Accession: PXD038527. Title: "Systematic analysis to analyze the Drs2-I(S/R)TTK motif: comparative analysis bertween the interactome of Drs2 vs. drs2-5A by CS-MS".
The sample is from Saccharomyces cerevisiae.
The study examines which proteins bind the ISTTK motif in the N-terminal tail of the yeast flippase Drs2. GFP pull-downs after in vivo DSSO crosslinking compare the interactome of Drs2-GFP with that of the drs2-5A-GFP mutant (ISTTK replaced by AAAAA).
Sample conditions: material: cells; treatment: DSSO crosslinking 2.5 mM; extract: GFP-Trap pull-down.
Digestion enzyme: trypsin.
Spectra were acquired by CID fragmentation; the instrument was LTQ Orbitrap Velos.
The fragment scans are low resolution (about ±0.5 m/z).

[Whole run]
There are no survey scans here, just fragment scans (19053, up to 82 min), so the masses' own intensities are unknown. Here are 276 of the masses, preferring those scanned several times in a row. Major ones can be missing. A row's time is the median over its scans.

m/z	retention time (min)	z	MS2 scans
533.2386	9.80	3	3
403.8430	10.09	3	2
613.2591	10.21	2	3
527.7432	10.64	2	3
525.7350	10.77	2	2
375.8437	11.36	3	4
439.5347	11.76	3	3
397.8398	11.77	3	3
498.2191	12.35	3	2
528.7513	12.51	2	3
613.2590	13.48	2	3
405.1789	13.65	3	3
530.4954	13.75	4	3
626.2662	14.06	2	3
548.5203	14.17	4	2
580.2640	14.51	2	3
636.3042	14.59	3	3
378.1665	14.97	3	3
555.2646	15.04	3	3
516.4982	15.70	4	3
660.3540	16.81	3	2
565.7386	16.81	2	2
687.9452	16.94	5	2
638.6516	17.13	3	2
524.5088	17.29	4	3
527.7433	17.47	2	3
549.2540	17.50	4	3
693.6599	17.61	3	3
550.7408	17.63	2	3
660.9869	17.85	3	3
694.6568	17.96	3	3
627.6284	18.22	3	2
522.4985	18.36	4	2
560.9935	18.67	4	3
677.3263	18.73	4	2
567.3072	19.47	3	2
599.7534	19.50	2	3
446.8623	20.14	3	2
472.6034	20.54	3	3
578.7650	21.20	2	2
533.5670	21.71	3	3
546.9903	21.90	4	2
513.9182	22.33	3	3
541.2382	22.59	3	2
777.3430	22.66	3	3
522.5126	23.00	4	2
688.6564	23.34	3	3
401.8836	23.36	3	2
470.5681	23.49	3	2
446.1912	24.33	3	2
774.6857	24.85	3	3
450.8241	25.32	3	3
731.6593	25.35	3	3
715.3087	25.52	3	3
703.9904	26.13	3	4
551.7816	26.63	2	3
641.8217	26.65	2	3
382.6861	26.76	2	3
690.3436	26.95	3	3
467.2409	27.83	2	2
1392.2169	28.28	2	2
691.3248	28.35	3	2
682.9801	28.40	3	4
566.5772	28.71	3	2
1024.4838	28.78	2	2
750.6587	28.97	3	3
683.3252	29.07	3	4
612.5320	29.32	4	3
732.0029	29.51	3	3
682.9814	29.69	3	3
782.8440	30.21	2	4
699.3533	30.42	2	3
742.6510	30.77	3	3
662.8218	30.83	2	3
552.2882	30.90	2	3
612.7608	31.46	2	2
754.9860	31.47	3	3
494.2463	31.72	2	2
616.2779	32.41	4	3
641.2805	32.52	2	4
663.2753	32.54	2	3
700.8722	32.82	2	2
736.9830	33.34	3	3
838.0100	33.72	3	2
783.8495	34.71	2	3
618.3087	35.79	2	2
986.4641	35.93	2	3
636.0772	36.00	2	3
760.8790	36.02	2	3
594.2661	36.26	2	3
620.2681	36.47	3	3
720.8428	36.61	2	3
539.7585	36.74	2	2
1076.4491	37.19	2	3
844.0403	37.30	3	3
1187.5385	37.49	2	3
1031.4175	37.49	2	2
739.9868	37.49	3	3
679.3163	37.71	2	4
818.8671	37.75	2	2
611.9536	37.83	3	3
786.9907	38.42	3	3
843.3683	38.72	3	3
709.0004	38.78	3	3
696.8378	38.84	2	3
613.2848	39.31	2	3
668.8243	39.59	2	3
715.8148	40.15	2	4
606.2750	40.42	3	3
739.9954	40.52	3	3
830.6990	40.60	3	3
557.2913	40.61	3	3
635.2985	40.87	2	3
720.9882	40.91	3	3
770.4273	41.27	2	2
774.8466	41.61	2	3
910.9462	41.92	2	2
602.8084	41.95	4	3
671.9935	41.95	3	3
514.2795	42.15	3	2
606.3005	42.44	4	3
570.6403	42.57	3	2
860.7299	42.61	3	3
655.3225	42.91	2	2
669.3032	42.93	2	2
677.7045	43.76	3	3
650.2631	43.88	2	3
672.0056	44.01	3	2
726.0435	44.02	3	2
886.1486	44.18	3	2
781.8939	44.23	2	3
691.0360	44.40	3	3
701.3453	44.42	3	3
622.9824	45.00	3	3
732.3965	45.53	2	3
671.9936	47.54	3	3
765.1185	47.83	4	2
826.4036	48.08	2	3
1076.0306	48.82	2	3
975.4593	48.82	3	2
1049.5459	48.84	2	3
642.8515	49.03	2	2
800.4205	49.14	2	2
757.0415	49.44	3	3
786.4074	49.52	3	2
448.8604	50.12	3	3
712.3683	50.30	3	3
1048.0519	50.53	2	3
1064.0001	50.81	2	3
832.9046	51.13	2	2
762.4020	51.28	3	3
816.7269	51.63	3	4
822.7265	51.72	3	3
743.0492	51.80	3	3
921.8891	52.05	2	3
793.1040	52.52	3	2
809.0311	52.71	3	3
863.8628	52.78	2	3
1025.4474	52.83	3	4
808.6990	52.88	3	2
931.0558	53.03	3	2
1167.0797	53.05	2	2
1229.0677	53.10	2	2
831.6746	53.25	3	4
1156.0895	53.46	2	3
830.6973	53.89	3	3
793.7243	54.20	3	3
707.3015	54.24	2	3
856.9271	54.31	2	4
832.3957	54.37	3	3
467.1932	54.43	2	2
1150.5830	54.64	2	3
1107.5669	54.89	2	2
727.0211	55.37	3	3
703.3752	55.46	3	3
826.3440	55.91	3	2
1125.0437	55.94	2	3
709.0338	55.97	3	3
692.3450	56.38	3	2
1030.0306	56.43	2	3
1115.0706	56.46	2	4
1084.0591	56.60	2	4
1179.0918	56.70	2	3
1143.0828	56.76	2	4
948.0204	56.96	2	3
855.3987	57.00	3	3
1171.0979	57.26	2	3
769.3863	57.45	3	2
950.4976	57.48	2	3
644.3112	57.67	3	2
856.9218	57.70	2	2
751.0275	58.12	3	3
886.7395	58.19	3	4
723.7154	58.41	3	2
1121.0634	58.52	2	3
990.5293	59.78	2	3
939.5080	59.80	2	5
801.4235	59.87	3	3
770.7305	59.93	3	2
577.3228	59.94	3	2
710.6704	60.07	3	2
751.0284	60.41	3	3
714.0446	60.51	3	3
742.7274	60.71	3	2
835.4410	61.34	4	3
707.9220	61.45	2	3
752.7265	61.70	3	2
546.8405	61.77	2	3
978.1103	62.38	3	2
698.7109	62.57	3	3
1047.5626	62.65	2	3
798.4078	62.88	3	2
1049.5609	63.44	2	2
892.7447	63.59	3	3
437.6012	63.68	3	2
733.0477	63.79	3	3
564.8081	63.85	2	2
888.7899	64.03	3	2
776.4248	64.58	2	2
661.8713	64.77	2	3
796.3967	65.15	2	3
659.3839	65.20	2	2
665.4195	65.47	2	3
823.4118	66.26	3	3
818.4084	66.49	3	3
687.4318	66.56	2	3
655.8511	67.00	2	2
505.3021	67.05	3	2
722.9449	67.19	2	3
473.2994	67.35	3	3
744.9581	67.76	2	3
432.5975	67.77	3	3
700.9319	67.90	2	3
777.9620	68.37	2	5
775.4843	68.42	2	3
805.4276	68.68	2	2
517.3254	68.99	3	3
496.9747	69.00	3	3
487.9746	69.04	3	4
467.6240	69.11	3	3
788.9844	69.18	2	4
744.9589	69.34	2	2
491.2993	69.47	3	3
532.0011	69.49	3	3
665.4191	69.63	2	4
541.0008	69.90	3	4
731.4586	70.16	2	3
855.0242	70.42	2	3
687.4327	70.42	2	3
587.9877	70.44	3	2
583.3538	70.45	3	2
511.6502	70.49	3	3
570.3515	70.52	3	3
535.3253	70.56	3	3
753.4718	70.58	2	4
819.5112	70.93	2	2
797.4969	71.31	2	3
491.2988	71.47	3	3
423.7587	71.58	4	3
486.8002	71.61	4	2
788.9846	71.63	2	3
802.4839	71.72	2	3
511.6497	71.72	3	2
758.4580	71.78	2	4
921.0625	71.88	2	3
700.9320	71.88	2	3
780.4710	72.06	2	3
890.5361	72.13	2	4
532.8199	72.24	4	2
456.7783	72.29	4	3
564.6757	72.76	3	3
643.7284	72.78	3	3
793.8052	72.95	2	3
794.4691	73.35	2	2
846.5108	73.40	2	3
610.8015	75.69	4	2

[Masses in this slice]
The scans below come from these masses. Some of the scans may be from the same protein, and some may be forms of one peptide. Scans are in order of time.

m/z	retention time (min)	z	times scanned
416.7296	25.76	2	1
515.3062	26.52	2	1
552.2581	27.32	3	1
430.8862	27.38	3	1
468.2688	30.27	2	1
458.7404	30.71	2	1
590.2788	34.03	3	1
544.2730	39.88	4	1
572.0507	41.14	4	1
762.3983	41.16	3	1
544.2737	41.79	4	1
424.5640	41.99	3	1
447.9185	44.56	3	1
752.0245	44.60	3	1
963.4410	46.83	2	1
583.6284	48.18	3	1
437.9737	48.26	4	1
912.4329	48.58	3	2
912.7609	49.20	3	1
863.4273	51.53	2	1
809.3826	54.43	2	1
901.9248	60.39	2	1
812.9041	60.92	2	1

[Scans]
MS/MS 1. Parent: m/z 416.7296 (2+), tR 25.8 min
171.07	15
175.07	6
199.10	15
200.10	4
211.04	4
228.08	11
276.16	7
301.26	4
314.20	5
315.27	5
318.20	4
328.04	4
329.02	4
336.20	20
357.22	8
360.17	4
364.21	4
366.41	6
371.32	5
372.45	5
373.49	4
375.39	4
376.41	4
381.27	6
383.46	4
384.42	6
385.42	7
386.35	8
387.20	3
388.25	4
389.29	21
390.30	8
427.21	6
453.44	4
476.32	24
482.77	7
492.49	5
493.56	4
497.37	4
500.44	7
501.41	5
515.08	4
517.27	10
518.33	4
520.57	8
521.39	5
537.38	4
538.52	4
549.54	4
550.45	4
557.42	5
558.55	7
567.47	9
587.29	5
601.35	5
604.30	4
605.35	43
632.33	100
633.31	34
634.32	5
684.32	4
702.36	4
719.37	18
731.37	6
Interpretation: INESLTR
Conf.: confident, 99%
Competing matches: nothing close
Interpreted peaks:
ion	m/z
y(5)	605.35
y(4)	476.32
y(3)	389.29
y(6)	719.37
b(2)	228.08
b(3)	357.22
y(3) 13C	390.30
y(2)	276.16
b(4)-NH3	427.21
y(1)	175.07
y(6)-NH3	702.36
b(2)-NH3	211.04

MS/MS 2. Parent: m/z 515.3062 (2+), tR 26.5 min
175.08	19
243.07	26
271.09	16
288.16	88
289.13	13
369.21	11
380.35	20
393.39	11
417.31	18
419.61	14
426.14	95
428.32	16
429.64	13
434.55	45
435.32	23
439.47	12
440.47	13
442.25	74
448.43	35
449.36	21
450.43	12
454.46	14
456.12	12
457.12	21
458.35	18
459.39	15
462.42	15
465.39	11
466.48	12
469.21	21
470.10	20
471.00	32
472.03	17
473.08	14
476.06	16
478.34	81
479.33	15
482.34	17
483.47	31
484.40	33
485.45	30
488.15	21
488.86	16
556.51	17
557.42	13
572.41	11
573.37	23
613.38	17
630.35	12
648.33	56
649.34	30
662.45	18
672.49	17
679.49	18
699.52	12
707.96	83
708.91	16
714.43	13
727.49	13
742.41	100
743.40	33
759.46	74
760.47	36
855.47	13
Interpretation: EIKNKEIR
Conf.: likely, 70%
Competing matches: nothing close
Interpreted peaks:
ion	m/z
b(6)	742.41
y(2)	288.16
b(6) 13C	743.40
b(2)	243.07
y(1)	175.08
y(3)	417.31
b(5)	613.38
b(7)	855.47

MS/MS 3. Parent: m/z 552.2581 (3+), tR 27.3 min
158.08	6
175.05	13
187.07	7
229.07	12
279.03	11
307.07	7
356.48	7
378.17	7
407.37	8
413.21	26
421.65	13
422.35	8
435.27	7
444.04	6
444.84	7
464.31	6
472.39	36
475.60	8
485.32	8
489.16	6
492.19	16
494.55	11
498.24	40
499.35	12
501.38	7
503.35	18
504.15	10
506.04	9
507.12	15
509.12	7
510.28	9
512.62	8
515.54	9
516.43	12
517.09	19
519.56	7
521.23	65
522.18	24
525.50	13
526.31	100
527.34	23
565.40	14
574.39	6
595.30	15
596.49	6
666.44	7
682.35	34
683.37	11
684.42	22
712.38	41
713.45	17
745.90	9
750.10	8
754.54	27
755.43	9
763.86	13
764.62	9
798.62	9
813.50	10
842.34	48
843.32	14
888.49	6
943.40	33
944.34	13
Interpretation: RGAAGIWTC[Carbamidomethyl]SC[Carbamidomethyl]C[Carbamidomethyl]KK
Conf.: confident, 99%
Competing matches: nothing close
Interpreted peaks:
ion	m/z
b(6)	526.31
y(6)	842.34
b(7)	712.38
y(7)²⁺	472.39
y(5)	682.35
y(7)	943.40
b(5)	413.21
b(6) 13C	527.34
b(7) 13C	713.45
y(4)	595.30
y(8)²⁺	565.40
y(6) 13C	843.32
y(7) 13C	944.34
y(6)²⁺	421.65
y(5) 13C	683.37
b(8)	813.50
b(13)-H2O²⁺	745.90
y(13)²⁺	750.10
b(8)²⁺	407.37
y(3)	435.27
y(4) 13C	596.49

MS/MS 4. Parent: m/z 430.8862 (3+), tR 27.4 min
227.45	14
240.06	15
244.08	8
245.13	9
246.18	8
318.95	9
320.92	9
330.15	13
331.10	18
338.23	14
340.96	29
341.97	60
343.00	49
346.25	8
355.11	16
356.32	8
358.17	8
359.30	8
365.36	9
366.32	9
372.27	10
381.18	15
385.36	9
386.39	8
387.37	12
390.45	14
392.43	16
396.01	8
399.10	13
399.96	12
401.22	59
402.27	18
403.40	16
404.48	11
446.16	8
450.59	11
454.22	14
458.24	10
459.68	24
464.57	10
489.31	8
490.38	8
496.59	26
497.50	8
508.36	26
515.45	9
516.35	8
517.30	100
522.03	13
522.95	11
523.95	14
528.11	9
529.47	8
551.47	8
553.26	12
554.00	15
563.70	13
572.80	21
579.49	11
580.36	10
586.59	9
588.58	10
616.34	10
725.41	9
Interpretation: EQDVHLDGIHK
Conf.: probable, 95%
Competing matches: nothing close
Interpreted peaks:
ion	m/z
y(9)²⁺	517.30
y(6)²⁺	341.97
y(7)-H2O²⁺	401.22
y(4) or b(4)-H2O	454.22

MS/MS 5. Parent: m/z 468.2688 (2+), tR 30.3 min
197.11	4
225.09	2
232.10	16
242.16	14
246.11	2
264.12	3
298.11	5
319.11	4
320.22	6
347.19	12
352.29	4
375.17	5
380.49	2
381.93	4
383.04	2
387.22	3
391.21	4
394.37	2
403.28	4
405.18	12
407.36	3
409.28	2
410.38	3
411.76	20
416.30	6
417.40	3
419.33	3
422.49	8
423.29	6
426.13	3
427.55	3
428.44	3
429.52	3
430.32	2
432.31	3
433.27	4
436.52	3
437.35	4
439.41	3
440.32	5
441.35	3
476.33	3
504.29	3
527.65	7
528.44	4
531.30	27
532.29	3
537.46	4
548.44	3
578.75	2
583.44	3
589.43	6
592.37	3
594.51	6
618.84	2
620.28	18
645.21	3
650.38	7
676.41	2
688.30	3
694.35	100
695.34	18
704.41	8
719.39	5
Interpretation: LKYALN[Deamidated]GR
Conf.: confident, 99%
Competing matches: nothing close
Interpreted peaks:
ion	m/z
y(6)	694.35
y(5)	531.30
y(7)²⁺	411.76
y(6) 13C	695.34
y(2)	232.10
b(2)	242.16
b(3)	405.18
y(3)	347.19
b(6)	704.41
b(5)	589.43
b(3)-H2O	387.22
b(4)	476.33
y(5) 13C	532.29
b(2)-NH3	225.09

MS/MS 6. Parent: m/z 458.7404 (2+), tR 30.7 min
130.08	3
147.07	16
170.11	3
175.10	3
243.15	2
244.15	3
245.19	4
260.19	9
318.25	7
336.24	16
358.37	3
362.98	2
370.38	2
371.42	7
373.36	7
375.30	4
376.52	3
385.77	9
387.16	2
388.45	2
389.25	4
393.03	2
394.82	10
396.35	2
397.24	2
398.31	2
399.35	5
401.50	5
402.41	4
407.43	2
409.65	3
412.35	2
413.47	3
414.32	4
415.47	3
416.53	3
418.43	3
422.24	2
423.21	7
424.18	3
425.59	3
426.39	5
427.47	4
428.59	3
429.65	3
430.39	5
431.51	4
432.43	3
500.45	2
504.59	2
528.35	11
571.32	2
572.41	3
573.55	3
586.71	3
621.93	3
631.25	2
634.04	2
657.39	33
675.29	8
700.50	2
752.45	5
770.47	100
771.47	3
Interpretation: QNDDAILK
Conf.: possible, 50%
Competing matches: nothing close
Interpreted peaks:
ion	m/z
b(7)	770.47
b(6)	657.39
y(1)	147.07
y(7)²⁺	394.82
y(2)	260.19
y(7)-H2O²⁺	385.77
y(3)	373.36
b(7)-H2O	752.45
b(2)	243.15

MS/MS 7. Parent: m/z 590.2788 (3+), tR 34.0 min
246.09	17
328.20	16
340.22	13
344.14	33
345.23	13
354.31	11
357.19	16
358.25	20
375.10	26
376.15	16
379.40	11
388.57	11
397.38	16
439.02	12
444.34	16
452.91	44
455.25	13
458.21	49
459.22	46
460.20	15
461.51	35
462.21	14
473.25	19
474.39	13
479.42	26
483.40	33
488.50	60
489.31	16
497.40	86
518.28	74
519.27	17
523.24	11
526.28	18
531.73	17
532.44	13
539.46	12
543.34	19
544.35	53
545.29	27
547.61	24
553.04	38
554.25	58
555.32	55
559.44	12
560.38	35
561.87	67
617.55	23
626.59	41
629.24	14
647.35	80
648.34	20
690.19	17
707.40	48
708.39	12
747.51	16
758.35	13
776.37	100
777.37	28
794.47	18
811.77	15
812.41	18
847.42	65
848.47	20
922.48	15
Interpretation: QRGFAFSQAEEGGQEK
Conf.: confident, 99%
Competing matches: nothing close
Interpreted peaks:
ion	m/z
y(7)	776.37
b(9)²⁺	497.40
y(6)	647.35
y(5)	518.28
b(10)²⁺	561.87
y(8)	847.42
y(9)²⁺	488.50
b(6)	707.40
b(8)-H2O²⁺	452.91
b(11)²⁺	626.59
b(5)	560.38
y(6) 13C	648.34
y(8) 13C	848.47
b(5)-NH3	543.34
b(7)	794.47
y(5) 13C	519.27
y(10)²⁺	531.73
b(14)²⁺	747.51
b(8)	922.48
y(7)-H2O	758.35
b(6) 13C	708.39
b(6)²⁺	354.31

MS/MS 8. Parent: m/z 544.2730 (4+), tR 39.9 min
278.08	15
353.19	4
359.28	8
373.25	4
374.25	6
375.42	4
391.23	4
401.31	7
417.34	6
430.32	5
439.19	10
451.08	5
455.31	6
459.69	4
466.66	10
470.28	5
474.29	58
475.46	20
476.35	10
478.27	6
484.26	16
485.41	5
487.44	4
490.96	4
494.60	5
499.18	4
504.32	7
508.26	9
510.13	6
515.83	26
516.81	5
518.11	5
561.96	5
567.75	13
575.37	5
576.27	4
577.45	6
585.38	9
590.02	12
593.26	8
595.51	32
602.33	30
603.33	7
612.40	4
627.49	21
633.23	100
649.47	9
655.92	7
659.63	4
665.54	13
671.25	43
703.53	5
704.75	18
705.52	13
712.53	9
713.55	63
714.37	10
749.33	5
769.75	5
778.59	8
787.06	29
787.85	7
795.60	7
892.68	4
Interpretation: YNISDSRPHVQQFQN[Deamidated]AIR
Conf.: probable, 95%
Competing matches: nothing close
Interpreted peaks:
ion	m/z
y(16)³⁺	633.23
b(12)²⁺	713.55
y(4)	474.29
y(17)³⁺	671.25
y(15)³⁺	595.51
y(5)	602.33
b(13)²⁺	787.06
y(4) 13C	475.46
b(2)	278.08
b(14)³⁺	567.75
y(7)²⁺	439.19
b(11)²⁺	649.47
b(10)²⁺ or y(5)-NH3	585.38
b(5)	593.26
y(3)	359.28
y(5) 13C	603.33
b(4)	478.27
y(6)	749.33
b(3)	391.23
y(15)²⁺	892.68

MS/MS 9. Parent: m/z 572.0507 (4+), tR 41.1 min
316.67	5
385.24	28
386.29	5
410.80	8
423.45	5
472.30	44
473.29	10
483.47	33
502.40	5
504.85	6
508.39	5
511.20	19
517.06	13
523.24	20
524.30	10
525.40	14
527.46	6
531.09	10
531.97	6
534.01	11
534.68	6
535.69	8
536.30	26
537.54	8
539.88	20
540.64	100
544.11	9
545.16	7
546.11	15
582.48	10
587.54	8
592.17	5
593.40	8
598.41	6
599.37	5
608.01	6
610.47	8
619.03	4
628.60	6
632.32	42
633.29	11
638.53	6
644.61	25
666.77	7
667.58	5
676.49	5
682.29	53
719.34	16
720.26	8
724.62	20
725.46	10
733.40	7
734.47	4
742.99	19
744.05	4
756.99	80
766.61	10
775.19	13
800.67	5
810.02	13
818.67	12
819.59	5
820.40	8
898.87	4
Interpretation: QILGEPIKKDDLDTSC[Carbamidomethyl]SPIR
Conf.: confident, 99%
Competing matches: nothing close
Interpreted peaks:
ion	m/z
y(18)³⁺	682.29
y(4)	472.30
y(5)	632.32
y(3)	385.24
y(17)³⁺	644.61
b(5)-H2O or b(14)³⁺	523.24
b(13)-H2O²⁺	724.62
y(6)	719.34
b(15)-H2O²⁺	818.67
y(5) 13C	633.29
y(4) 13C	473.29
y(10)²⁺ or y(15)³⁺	582.48
y(7)²⁺	410.80
y(7)	820.40
y(6) 13C	720.26
y(3) 13C	386.29

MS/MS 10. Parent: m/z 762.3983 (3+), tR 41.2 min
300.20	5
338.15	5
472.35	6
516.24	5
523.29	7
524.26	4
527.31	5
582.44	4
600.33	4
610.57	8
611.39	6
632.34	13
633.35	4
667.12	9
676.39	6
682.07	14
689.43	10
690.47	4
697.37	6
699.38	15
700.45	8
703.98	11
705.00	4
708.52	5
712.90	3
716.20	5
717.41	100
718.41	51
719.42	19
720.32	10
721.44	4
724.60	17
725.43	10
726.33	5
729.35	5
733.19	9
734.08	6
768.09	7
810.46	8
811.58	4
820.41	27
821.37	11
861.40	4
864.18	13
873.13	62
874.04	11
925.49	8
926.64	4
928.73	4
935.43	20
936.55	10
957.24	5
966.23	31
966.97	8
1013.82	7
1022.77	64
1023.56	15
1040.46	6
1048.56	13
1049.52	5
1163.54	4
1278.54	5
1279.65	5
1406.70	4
The same neutral mass as scan 9, in a different charge state and at about the same time. Recurring here: scan 9's y(4), y(5), y(6), y(7) and y(18)³⁺.
Interpretation: QILGEPIKKDDLDTSC[Carbamidomethyl]SPIR
Conf.: confident, 99%
Competing matches: nothing close
Interpreted peaks:
ion	m/z
y(18)²⁺	1022.77
y(15)²⁺	873.13
y(17)²⁺	966.23
y(7)	820.41
y(8)	935.43
y(6)	719.42
b(13)-H2O²⁺	724.60
y(18)³⁺	682.07
y(5)	632.34
y(15)-H2O²⁺	864.18
y(9)	1048.56
y(12)²⁺	703.98
y(7) 13C	821.37
y(6) 13C	720.32
y(8) 13C	936.55
b(13)²⁺	733.19
b(12)-H2O²⁺ or b(18)³⁺	667.12
b(11)-H2O²⁺	610.57
b(5)-H2O	523.29
y(13)²⁺	768.09
y(4)	472.35
y(11)	1278.54
y(9) 13C	1049.52
b(3)-NH3	338.15
y(11) 13C	1279.65
y(5) 13C	633.35
y(10)	1163.54
y(12)	1406.70

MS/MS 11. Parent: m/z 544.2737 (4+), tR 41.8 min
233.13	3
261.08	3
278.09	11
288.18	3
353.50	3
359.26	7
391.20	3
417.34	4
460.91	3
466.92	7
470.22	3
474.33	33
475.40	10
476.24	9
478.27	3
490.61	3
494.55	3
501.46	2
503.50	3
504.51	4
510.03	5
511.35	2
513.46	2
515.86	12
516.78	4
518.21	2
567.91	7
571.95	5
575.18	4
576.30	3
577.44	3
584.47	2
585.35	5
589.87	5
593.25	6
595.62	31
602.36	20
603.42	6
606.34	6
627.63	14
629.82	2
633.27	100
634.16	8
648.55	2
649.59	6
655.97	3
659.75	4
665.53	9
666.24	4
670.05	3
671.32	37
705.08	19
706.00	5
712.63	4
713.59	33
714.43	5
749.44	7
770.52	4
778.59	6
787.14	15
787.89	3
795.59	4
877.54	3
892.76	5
Same precursor as scan 8, but 2 min later. Shared peaks include that scan's b(13)²⁺, y(3), y(4), y(5), y(6), y(15)³⁺, y(16)³⁺ and y(17)³⁺.
Interpretation: YNISDSRPHVQQFQN[Deamidated]AIR
Conf.: probable, 95%
Competing matches: nothing close
Interpreted peaks:
ion	m/z
y(16)³⁺	633.27
y(17)³⁺	671.32
b(12)²⁺	713.59
y(4)	474.33
y(15)³⁺	595.62
y(5)	602.36
b(13)²⁺	787.14
b(2)	278.09
y(4) 13C	475.40
y(3)	359.26
y(6)	749.44
b(5)	593.25
y(5) 13C	603.42
b(3)	391.20
b(4)	478.27
y(2)	288.18
y(7)	877.54
b(2)-NH3	261.08

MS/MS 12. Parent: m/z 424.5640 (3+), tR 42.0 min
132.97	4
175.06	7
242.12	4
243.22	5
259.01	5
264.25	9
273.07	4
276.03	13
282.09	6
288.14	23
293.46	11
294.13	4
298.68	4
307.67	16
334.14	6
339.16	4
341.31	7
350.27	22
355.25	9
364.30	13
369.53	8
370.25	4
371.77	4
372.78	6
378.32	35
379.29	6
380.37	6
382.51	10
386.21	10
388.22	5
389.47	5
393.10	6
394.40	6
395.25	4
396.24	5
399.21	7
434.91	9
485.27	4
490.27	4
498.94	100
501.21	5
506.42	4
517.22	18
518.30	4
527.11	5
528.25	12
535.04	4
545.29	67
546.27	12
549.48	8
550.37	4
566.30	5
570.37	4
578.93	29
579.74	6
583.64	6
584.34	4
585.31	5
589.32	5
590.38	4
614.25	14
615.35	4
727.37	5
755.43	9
Interpretation: DC[Carbamidomethyl]KIPLQELR
Conf.: confident, 99%
Competing matches: nothing close
Interpreted peaks:
ion	m/z
y(8)²⁺	498.94
y(4)	545.29
y(6)²⁺	378.32
y(9)²⁺	578.93
y(2)	288.14
b(4)	517.22
b(5)²⁺	307.67
b(5)	614.25
b(6)²⁺	364.30
b(2)	276.03
y(4) 13C	546.27
y(4)-NH3	528.25
b(3)-H2O or y(9)³⁺	386.21
b(6)-H2O²⁺	355.25
y(7)²⁺	434.91
y(6)	755.43
y(3)-H2O	399.21
y(1)	175.06
b(6)	727.37
b(5) 13C	615.35
b(4) 13C	518.30

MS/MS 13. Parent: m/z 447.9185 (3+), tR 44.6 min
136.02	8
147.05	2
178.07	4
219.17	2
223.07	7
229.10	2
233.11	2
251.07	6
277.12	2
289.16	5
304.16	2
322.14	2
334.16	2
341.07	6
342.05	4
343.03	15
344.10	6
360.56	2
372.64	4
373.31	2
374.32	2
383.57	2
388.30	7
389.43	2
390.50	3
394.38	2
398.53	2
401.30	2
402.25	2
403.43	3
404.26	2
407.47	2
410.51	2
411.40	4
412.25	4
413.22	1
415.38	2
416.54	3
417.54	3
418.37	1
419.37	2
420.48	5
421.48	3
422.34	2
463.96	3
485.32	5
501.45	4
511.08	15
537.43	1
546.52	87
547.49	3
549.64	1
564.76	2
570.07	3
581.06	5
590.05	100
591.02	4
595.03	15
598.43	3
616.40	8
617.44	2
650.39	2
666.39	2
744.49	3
Interpretation: YSAYIKDLVAAK
Conf.: confident, 99%
Competing matches: nothing close
Interpreted peaks:
ion	m/z
y(11)²⁺	590.05
y(10)²⁺	546.52
y(9)²⁺	511.08
y(6)	616.40
y(4)	388.30
b(2)	251.07
b(4)	485.32
y(3)	289.16
y(5)	501.45
y(7)	744.49
y(6) 13C	617.44
b(2)-H2O	233.11
b(3)-H2O	304.16
y(4) 13C	389.43

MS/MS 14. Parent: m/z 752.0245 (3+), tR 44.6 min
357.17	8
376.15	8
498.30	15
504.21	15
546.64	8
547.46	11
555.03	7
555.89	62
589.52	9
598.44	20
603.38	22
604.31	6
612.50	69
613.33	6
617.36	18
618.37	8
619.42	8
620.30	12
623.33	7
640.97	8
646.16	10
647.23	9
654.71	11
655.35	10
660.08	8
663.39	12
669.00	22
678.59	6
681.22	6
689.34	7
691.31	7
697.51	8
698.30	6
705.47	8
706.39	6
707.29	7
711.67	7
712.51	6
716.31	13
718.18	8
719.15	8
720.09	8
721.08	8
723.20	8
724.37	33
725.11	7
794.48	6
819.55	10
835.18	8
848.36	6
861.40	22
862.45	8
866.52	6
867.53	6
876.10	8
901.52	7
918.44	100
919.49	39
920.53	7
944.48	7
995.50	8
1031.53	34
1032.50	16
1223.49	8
Interpretation: [Acetyl]-SVKEHNEEDIIGDELQNSR
Conf.: confident, 99%
Competing matches: nothing close
Interpreted peaks:
ion	m/z
y(8)	918.44
b(10)²⁺	612.50
b(9)²⁺	555.89
y(8) 13C	919.49
y(9)	1031.53
y(7)	861.40
b(10)-H2O²⁺	603.38
b(11)²⁺	669.00
y(5)	617.36
y(9) 13C	1032.50
y(4)	504.21
b(8)²⁺	498.30
b(14)²⁺	819.55
y(5) 13C	618.37
b(11)-H2O²⁺	660.08
y(7) 13C	862.45
b(12)²⁺	697.51
b(8)	995.50
y(3)	376.15
b(3)	357.17
b(15)²⁺ or y(15)-H2O²⁺	876.10
b(10)	1223.49
b(5)	623.33
b(7)	866.52
b(7)-H2O	848.36

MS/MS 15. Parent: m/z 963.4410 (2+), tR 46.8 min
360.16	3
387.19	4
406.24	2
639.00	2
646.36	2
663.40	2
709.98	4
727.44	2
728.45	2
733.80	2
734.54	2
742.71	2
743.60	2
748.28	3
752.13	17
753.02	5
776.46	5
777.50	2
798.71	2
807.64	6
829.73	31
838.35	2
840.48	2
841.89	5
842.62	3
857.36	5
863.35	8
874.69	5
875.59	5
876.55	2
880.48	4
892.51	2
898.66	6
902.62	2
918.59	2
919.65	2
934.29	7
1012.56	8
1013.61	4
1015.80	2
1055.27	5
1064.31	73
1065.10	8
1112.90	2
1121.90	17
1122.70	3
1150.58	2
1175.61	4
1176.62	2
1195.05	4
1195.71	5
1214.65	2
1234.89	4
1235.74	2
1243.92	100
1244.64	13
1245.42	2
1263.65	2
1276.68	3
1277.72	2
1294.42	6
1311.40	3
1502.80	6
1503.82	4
Interpretation: MYEPETYHVIQEMQK
Conf.: probable, 90%
Competing matches: nothing close
Interpreted peaks:
ion	m/z
y(12)²⁺	752.13
y(8)	1012.56
y(6)	776.46
y(7)-H2O	857.36
y(8) 13C	1013.61
y(9)	1175.61
y(10)	1276.68
y(6) 13C	777.50
y(9) 13C	1176.62
y(5)	663.40
b(10)	1263.65
y(10) 13C	1277.72
b(9)	1150.58

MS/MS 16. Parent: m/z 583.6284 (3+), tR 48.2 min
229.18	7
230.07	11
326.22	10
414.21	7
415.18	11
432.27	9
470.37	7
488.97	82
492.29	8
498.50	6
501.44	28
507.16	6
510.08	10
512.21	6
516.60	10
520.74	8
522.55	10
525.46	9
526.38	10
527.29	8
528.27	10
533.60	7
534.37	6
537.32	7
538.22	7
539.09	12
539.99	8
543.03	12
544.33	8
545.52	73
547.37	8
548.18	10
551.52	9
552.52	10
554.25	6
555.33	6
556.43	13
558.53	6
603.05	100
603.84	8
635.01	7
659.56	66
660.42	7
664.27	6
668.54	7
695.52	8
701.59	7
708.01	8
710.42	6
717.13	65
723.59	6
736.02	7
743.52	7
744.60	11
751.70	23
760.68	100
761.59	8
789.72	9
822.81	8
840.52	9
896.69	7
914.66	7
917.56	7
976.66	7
Interpretation: DNSDIDIPLAHHFVR
Conf.: confident, 99%
Competing matches: nothing close
Interpreted peaks:
ion	m/z
y(13)²⁺	760.68
y(10)²⁺	603.05
y(8)²⁺	488.97
y(11)²⁺	659.56
y(12)²⁺	717.13
y(13)-H2O²⁺	751.70
b(2)	230.07
b(4)-NH3	415.18
b(4)	432.27
y(5)	695.52
b(9)²⁺	492.29
b(4)-H2O	414.21
y(8)	976.66
y(4)	558.53

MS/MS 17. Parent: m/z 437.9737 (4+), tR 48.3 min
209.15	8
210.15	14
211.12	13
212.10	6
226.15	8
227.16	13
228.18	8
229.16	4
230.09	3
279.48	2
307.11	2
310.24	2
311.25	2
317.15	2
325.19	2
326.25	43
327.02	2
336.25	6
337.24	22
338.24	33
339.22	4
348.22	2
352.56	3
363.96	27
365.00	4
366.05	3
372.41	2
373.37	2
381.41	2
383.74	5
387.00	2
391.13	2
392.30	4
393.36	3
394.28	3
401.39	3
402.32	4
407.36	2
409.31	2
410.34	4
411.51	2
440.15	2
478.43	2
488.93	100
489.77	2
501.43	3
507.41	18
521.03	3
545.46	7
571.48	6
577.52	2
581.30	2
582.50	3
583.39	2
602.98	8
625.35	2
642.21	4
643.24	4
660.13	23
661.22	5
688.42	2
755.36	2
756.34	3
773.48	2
Interpretation: DNSDIDIPLAHHFVR
Conf.: confident, 99%
Competing matches: nothing close
Interpreted peaks:
ion	m/z
y(8)²⁺	488.93
y(8)³⁺	326.25
y(9)³⁺	363.96
b(6)	660.13
y(13)³⁺	507.41
y(10)²⁺	602.98
b(6) 13C	661.22
b(6)-H2O	642.21
b(7)	773.48

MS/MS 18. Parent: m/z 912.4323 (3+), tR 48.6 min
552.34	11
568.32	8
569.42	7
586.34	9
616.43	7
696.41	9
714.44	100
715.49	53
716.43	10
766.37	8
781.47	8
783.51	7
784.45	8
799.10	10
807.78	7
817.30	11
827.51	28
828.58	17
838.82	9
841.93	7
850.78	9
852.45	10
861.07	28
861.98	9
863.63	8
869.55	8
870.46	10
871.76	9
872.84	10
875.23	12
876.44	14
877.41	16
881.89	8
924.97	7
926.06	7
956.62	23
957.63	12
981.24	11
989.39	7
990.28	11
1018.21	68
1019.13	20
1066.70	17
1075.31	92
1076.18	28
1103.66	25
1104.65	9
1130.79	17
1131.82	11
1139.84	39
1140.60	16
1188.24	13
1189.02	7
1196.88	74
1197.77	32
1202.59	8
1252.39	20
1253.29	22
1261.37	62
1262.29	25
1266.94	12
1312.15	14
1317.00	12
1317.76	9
Interpretation: LTENENGEQSC[Carbamidomethyl]ELQFEIPNDIKK
Conf.: confident, 99%
Competing matches: nothing close
Interpreted peaks:
ion	m/z
y(6)	714.44
y(18)²⁺	1075.31
y(20)²⁺	1196.88
y(17)²⁺	1018.21
y(21)²⁺	1261.37
y(6) 13C	715.49
y(19)²⁺	1139.84
y(7)	827.51
y(14)²⁺	861.07
y(9)	1103.66
y(8)	956.62
y(7) 13C	828.58
y(8) 13C	957.63
y(13)²⁺ or b(14)²⁺	817.30
b(12)²⁺ or y(6)-H2O	696.41
y(9) 13C	1104.65
b(14)-H2O²⁺	807.78
y(10)²⁺	616.43
y(15)²⁺	924.97
y(16)²⁺	989.39

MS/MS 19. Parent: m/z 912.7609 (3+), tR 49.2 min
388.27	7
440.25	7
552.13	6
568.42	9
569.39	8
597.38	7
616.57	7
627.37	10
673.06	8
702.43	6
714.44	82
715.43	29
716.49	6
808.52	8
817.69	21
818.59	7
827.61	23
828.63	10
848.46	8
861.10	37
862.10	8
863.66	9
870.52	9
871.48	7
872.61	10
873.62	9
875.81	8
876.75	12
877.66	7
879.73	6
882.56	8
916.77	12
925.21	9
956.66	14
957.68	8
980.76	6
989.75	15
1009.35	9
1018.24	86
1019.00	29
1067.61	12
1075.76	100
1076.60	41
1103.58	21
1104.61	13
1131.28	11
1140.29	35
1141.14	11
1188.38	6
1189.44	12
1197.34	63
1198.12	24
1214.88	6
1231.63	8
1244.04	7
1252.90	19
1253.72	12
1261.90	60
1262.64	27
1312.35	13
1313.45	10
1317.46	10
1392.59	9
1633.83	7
Against scan 18, the neutral mass is about 0.99 Da heavier. Shared peaks include scan 18's y(10)²⁺, y(14)²⁺, y(15)²⁺, y(16)²⁺, y(17)²⁺, y(18)²⁺, y(19)²⁺ and y(20)²⁺.
Interpretation: LTENEN[Deamidated]GEQSC[Carbamidomethyl]ELQFEIPNDIKK
Conf.: probable, 95%
Competing matches: nothing close
Interpreted peaks:
ion	m/z
y(18)²⁺	1075.76
y(17)²⁺	1018.24
y(6)	714.44
y(20)²⁺	1197.34
y(21)²⁺	1261.90
y(14)²⁺	861.10
y(19)²⁺	1140.29
y(6) 13C	715.43
y(7)	827.61
b(10)	1103.58
y(13)²⁺ or b(14)²⁺	817.69
y(21)-H2O²⁺	1252.90
y(16)²⁺	989.75
y(8)	956.66
y(22)²⁺	1312.35
b(10) 13C	1104.61
y(19)-H2O²⁺	1131.28
y(7) 13C	828.63
y(15)²⁺	925.21
b(8)-H2O	870.52
b(12)	1392.59
b(21)²⁺ or y(10)	1231.63
y(8) 13C	957.68
y(11)²⁺	673.06
y(10)²⁺	616.57
b(4)-H2O	440.25
y(3)	388.27
b(6)	702.43
y(20)-H2O²⁺	1188.38
y(10)-NH3	1214.88
y(16)-H2O²⁺	980.76

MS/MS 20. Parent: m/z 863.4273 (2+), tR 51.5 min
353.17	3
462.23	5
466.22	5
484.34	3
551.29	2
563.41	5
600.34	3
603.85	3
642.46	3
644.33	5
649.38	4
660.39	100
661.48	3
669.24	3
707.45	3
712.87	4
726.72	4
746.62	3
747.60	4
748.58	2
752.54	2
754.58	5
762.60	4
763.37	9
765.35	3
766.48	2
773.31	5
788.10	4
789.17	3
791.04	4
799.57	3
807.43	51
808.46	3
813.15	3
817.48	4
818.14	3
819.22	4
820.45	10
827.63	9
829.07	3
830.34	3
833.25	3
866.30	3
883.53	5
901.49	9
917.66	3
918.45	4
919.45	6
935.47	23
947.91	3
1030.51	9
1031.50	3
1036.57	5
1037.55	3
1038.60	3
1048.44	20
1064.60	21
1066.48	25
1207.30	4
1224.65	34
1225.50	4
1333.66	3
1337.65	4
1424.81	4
Interpretation: SLTSLC[Carbamidomethyl]EQFPTSSLR
Conf.: confident, 99%
Competing matches: nothing close
Interpreted peaks:
ion	m/z
y(6)	660.39
y(7)	807.43
y(10)	1224.65
b(9)	1066.48
y(8)	935.47
y(9)	1064.60
b(9)-H2O	1048.44
y(13)²⁺ or a(7)	763.37
b(8)-H2O	901.49
b(8)	919.45
y(5)	563.41
b(7)-H2O	773.31
b(6)-H2O	644.33
y(4)	462.23
y(10) 13C	1225.50
y(11)	1337.65
y(12)²⁺	712.87
y(8)-NH3	918.45
y(12)	1424.81
b(5)-H2O	484.34
y(7) 13C	808.46
b(12)-H2O	1333.66
y(6) 13C	661.48

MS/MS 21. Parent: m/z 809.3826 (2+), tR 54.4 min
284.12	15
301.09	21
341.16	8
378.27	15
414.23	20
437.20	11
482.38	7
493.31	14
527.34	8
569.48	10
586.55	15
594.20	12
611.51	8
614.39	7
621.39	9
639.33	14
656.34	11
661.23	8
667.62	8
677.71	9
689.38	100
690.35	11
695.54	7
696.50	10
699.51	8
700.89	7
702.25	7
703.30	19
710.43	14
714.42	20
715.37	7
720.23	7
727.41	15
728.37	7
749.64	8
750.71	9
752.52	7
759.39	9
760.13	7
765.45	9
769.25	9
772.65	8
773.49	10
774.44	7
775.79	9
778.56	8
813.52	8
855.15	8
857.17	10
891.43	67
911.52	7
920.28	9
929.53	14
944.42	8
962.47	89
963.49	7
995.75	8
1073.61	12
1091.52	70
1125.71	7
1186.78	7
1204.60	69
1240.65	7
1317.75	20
Interpretation: WNILEASDPVDAC[Carbamidomethyl]K
Conf.: confident, 99%
Competing matches: nothing close
Interpreted peaks:
ion	m/z
y(6)	689.38
y(9)	962.47
y(10)	1091.52
y(11)	1204.60
y(8)	891.43
b(2)	301.09
y(12)	1317.75
b(3)	414.23
y(3)	378.27
b(6)	727.41
b(2)-NH3	284.12
b(6)-NH3	710.43
y(4)	493.31
b(8)	929.53
b(5)-NH3	639.33
y(6) 13C	690.35
b(5)	656.34
b(4)	527.34
a(6)	699.51
y(9)-H2O	944.42
b(11)	1240.65
b(8)-H2O	911.52
b(6) 13C	728.37
b(10)	1125.71
y(9) 13C	963.49

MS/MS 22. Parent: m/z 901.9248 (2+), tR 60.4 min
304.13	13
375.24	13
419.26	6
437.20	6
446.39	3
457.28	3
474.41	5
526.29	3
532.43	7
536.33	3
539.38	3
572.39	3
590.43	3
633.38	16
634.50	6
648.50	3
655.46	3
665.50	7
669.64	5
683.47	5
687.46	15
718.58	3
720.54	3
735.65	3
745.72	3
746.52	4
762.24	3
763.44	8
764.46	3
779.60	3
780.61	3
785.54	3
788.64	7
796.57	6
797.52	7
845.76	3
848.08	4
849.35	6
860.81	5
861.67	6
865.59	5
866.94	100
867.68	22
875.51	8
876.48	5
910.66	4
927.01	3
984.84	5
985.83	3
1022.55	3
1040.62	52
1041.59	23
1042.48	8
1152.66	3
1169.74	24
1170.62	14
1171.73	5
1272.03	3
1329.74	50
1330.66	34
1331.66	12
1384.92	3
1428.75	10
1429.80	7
Interpretation: LNFVC[Carbamidomethyl]EFPYTLDER
Conf.: confident, 99%
Competing matches: nothing close
Interpreted peaks:
ion	m/z
y(8)	1040.62
y(10)	1329.74
y(10) 13C	1330.66
y(9)	1169.74
y(8) 13C	1041.59
y(5)	633.38
y(2)	304.13
b(3)	375.24
y(11)	1428.75
b(6)	763.44
y(7)-H2O	875.51
y(4)	532.43
y(12)²⁺	788.64
y(11) 13C	1429.80
y(10)²⁺	665.50
y(6)	796.57
y(3)	419.26
b(4)	474.41
b(6)-NH3	746.52
b(7)	910.66
b(11)	1384.92
b(6) 13C	764.46
a(4)	446.39
y(8)-H2O	1022.55
b(4)-NH3	457.28

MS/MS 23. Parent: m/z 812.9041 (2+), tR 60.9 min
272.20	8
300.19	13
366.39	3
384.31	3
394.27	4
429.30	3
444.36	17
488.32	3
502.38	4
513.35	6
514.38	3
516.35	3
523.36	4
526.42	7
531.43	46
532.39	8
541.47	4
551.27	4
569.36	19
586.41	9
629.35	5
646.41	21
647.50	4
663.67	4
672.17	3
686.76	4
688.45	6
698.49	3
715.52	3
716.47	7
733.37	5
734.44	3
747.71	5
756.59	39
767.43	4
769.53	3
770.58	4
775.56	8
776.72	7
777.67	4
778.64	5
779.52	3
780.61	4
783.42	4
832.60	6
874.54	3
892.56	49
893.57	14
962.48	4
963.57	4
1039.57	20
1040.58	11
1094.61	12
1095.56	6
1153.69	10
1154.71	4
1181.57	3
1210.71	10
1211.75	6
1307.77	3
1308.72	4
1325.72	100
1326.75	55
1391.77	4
Interpretation: LWN[Deamidated]GNFVFDSPISK
Conf.: probable, 95%
Competing matches: nothing close
Interpreted peaks:
ion	m/z
y(12)	1325.72
y(12) 13C	1326.75
y(8)	892.56
y(5)	531.43
y(13)²⁺	756.59
y(6)	646.41
y(9)	1039.57
b(5)-NH3	569.36
y(4)	444.36
y(8) 13C	893.57
b(2)	300.19
b(9)	1094.61
y(9) 13C	1040.58
y(10)	1153.69
y(11)	1210.71
b(5)	586.41
a(2)	272.20
y(5) 13C	532.39
y(7)-H2O	775.56
b(6)-NH3	716.47
y(11) 13C	1211.75
b(7)	832.60
y(5)-H2O	513.35
b(9) 13C	1095.56
y(6)-NH3	629.35
b(6)	733.37
y(12)-NH3	1308.72
b(8)-NH3	962.48
b(12)	1391.77
y(10) 13C	1154.71
y(6) 13C	647.50
y(12)-H2O	1307.77
b(10)	1181.57
b(6)-H2O	715.52
y(8)-H2O	874.54

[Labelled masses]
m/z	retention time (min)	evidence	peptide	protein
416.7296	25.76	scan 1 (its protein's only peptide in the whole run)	INESLTR	SNX41 (rests on one peptide)
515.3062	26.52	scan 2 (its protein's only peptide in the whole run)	EIKNKEIR (uncertain)	SPO13, if the peptide is right (rests on one peptide)
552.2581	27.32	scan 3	RGAAGIWTC[Carbamidomethyl]SC[Carbamidomethyl]C[Carbamidomethyl]KK	RPL43A
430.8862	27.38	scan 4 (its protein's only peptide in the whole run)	EQDVHLDGIHK	TLG1 (rests on one peptide)
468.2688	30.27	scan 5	LKYALN[Deamidated]GR	RPS4B
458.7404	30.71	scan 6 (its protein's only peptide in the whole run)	QNDDAILK (only a guess)	CLA4, if the peptide is right (rests on one peptide)
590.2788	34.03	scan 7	QRGFAFSQAEEGGQEK	DRS2
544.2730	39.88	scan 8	YNISDSRPHVQQFQN[Deamidated]AIR	DRS2
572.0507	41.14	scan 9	QILGEPIKKDDLDTSC[Carbamidomethyl]SPIR	CDC50
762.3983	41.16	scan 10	QILGEPIKKDDLDTSC[Carbamidomethyl]SPIR	CDC50
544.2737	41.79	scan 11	YNISDSRPHVQQFQN[Deamidated]AIR	DRS2
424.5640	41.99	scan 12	DC[Carbamidomethyl]KIPLQELR	RGD3
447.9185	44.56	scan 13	YSAYIKDLVAAK	RGD3
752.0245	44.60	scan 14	[Acetyl]-SVKEHNEEDIIGDELQNSR	RGD3
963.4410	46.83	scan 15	MYEPETYHVIQEMQK	DRS2
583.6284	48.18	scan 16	DNSDIDIPLAHHFVR	RGD3
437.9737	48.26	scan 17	DNSDIDIPLAHHFVR	RGD3
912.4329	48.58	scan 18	LTENENGEQSC[Carbamidomethyl]ELQFEIPNDIKK	CDC50
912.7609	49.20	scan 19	LTENEN[Deamidated]GEQSC[Carbamidomethyl]ELQFEIPNDIKK	CDC50
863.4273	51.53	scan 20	SLTSLC[Carbamidomethyl]EQFPTSSLR	RGD3
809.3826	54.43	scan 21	WNILEASDPVDAC[Carbamidomethyl]K	RGD3
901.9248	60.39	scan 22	LNFVC[Carbamidomethyl]EFPYTLDER	RGD3
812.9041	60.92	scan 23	LWN[Deamidated]GNFVFDSPISK	CHS1

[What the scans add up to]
- Scans 7, 8, 11 and 15: 3 peptides of Phospholipid-transporting ATPase DRS2 (DRS2, P39524). These scans cover residues 1229-1261 and 1272-1287 of its 1355 residues.
- Scans 9, 10, 18 and 19: 2 peptides of Phospholipid-transporting ATPase accessory subunit CDC50 (CDC50, P25656). These scans cover residues 113-135 and 161-180 of its 391 residues.
- Scans 12, 13, 14, 16, 17, 20, 21 and 22: 7 peptides of Rho-GTPase-activating protein RGD3 (RGD3, P38870). These scans cover residues 2-20, 114-123, 141-152, 194-207, 477-490, 617-631 and 660-674 of its 785 residues.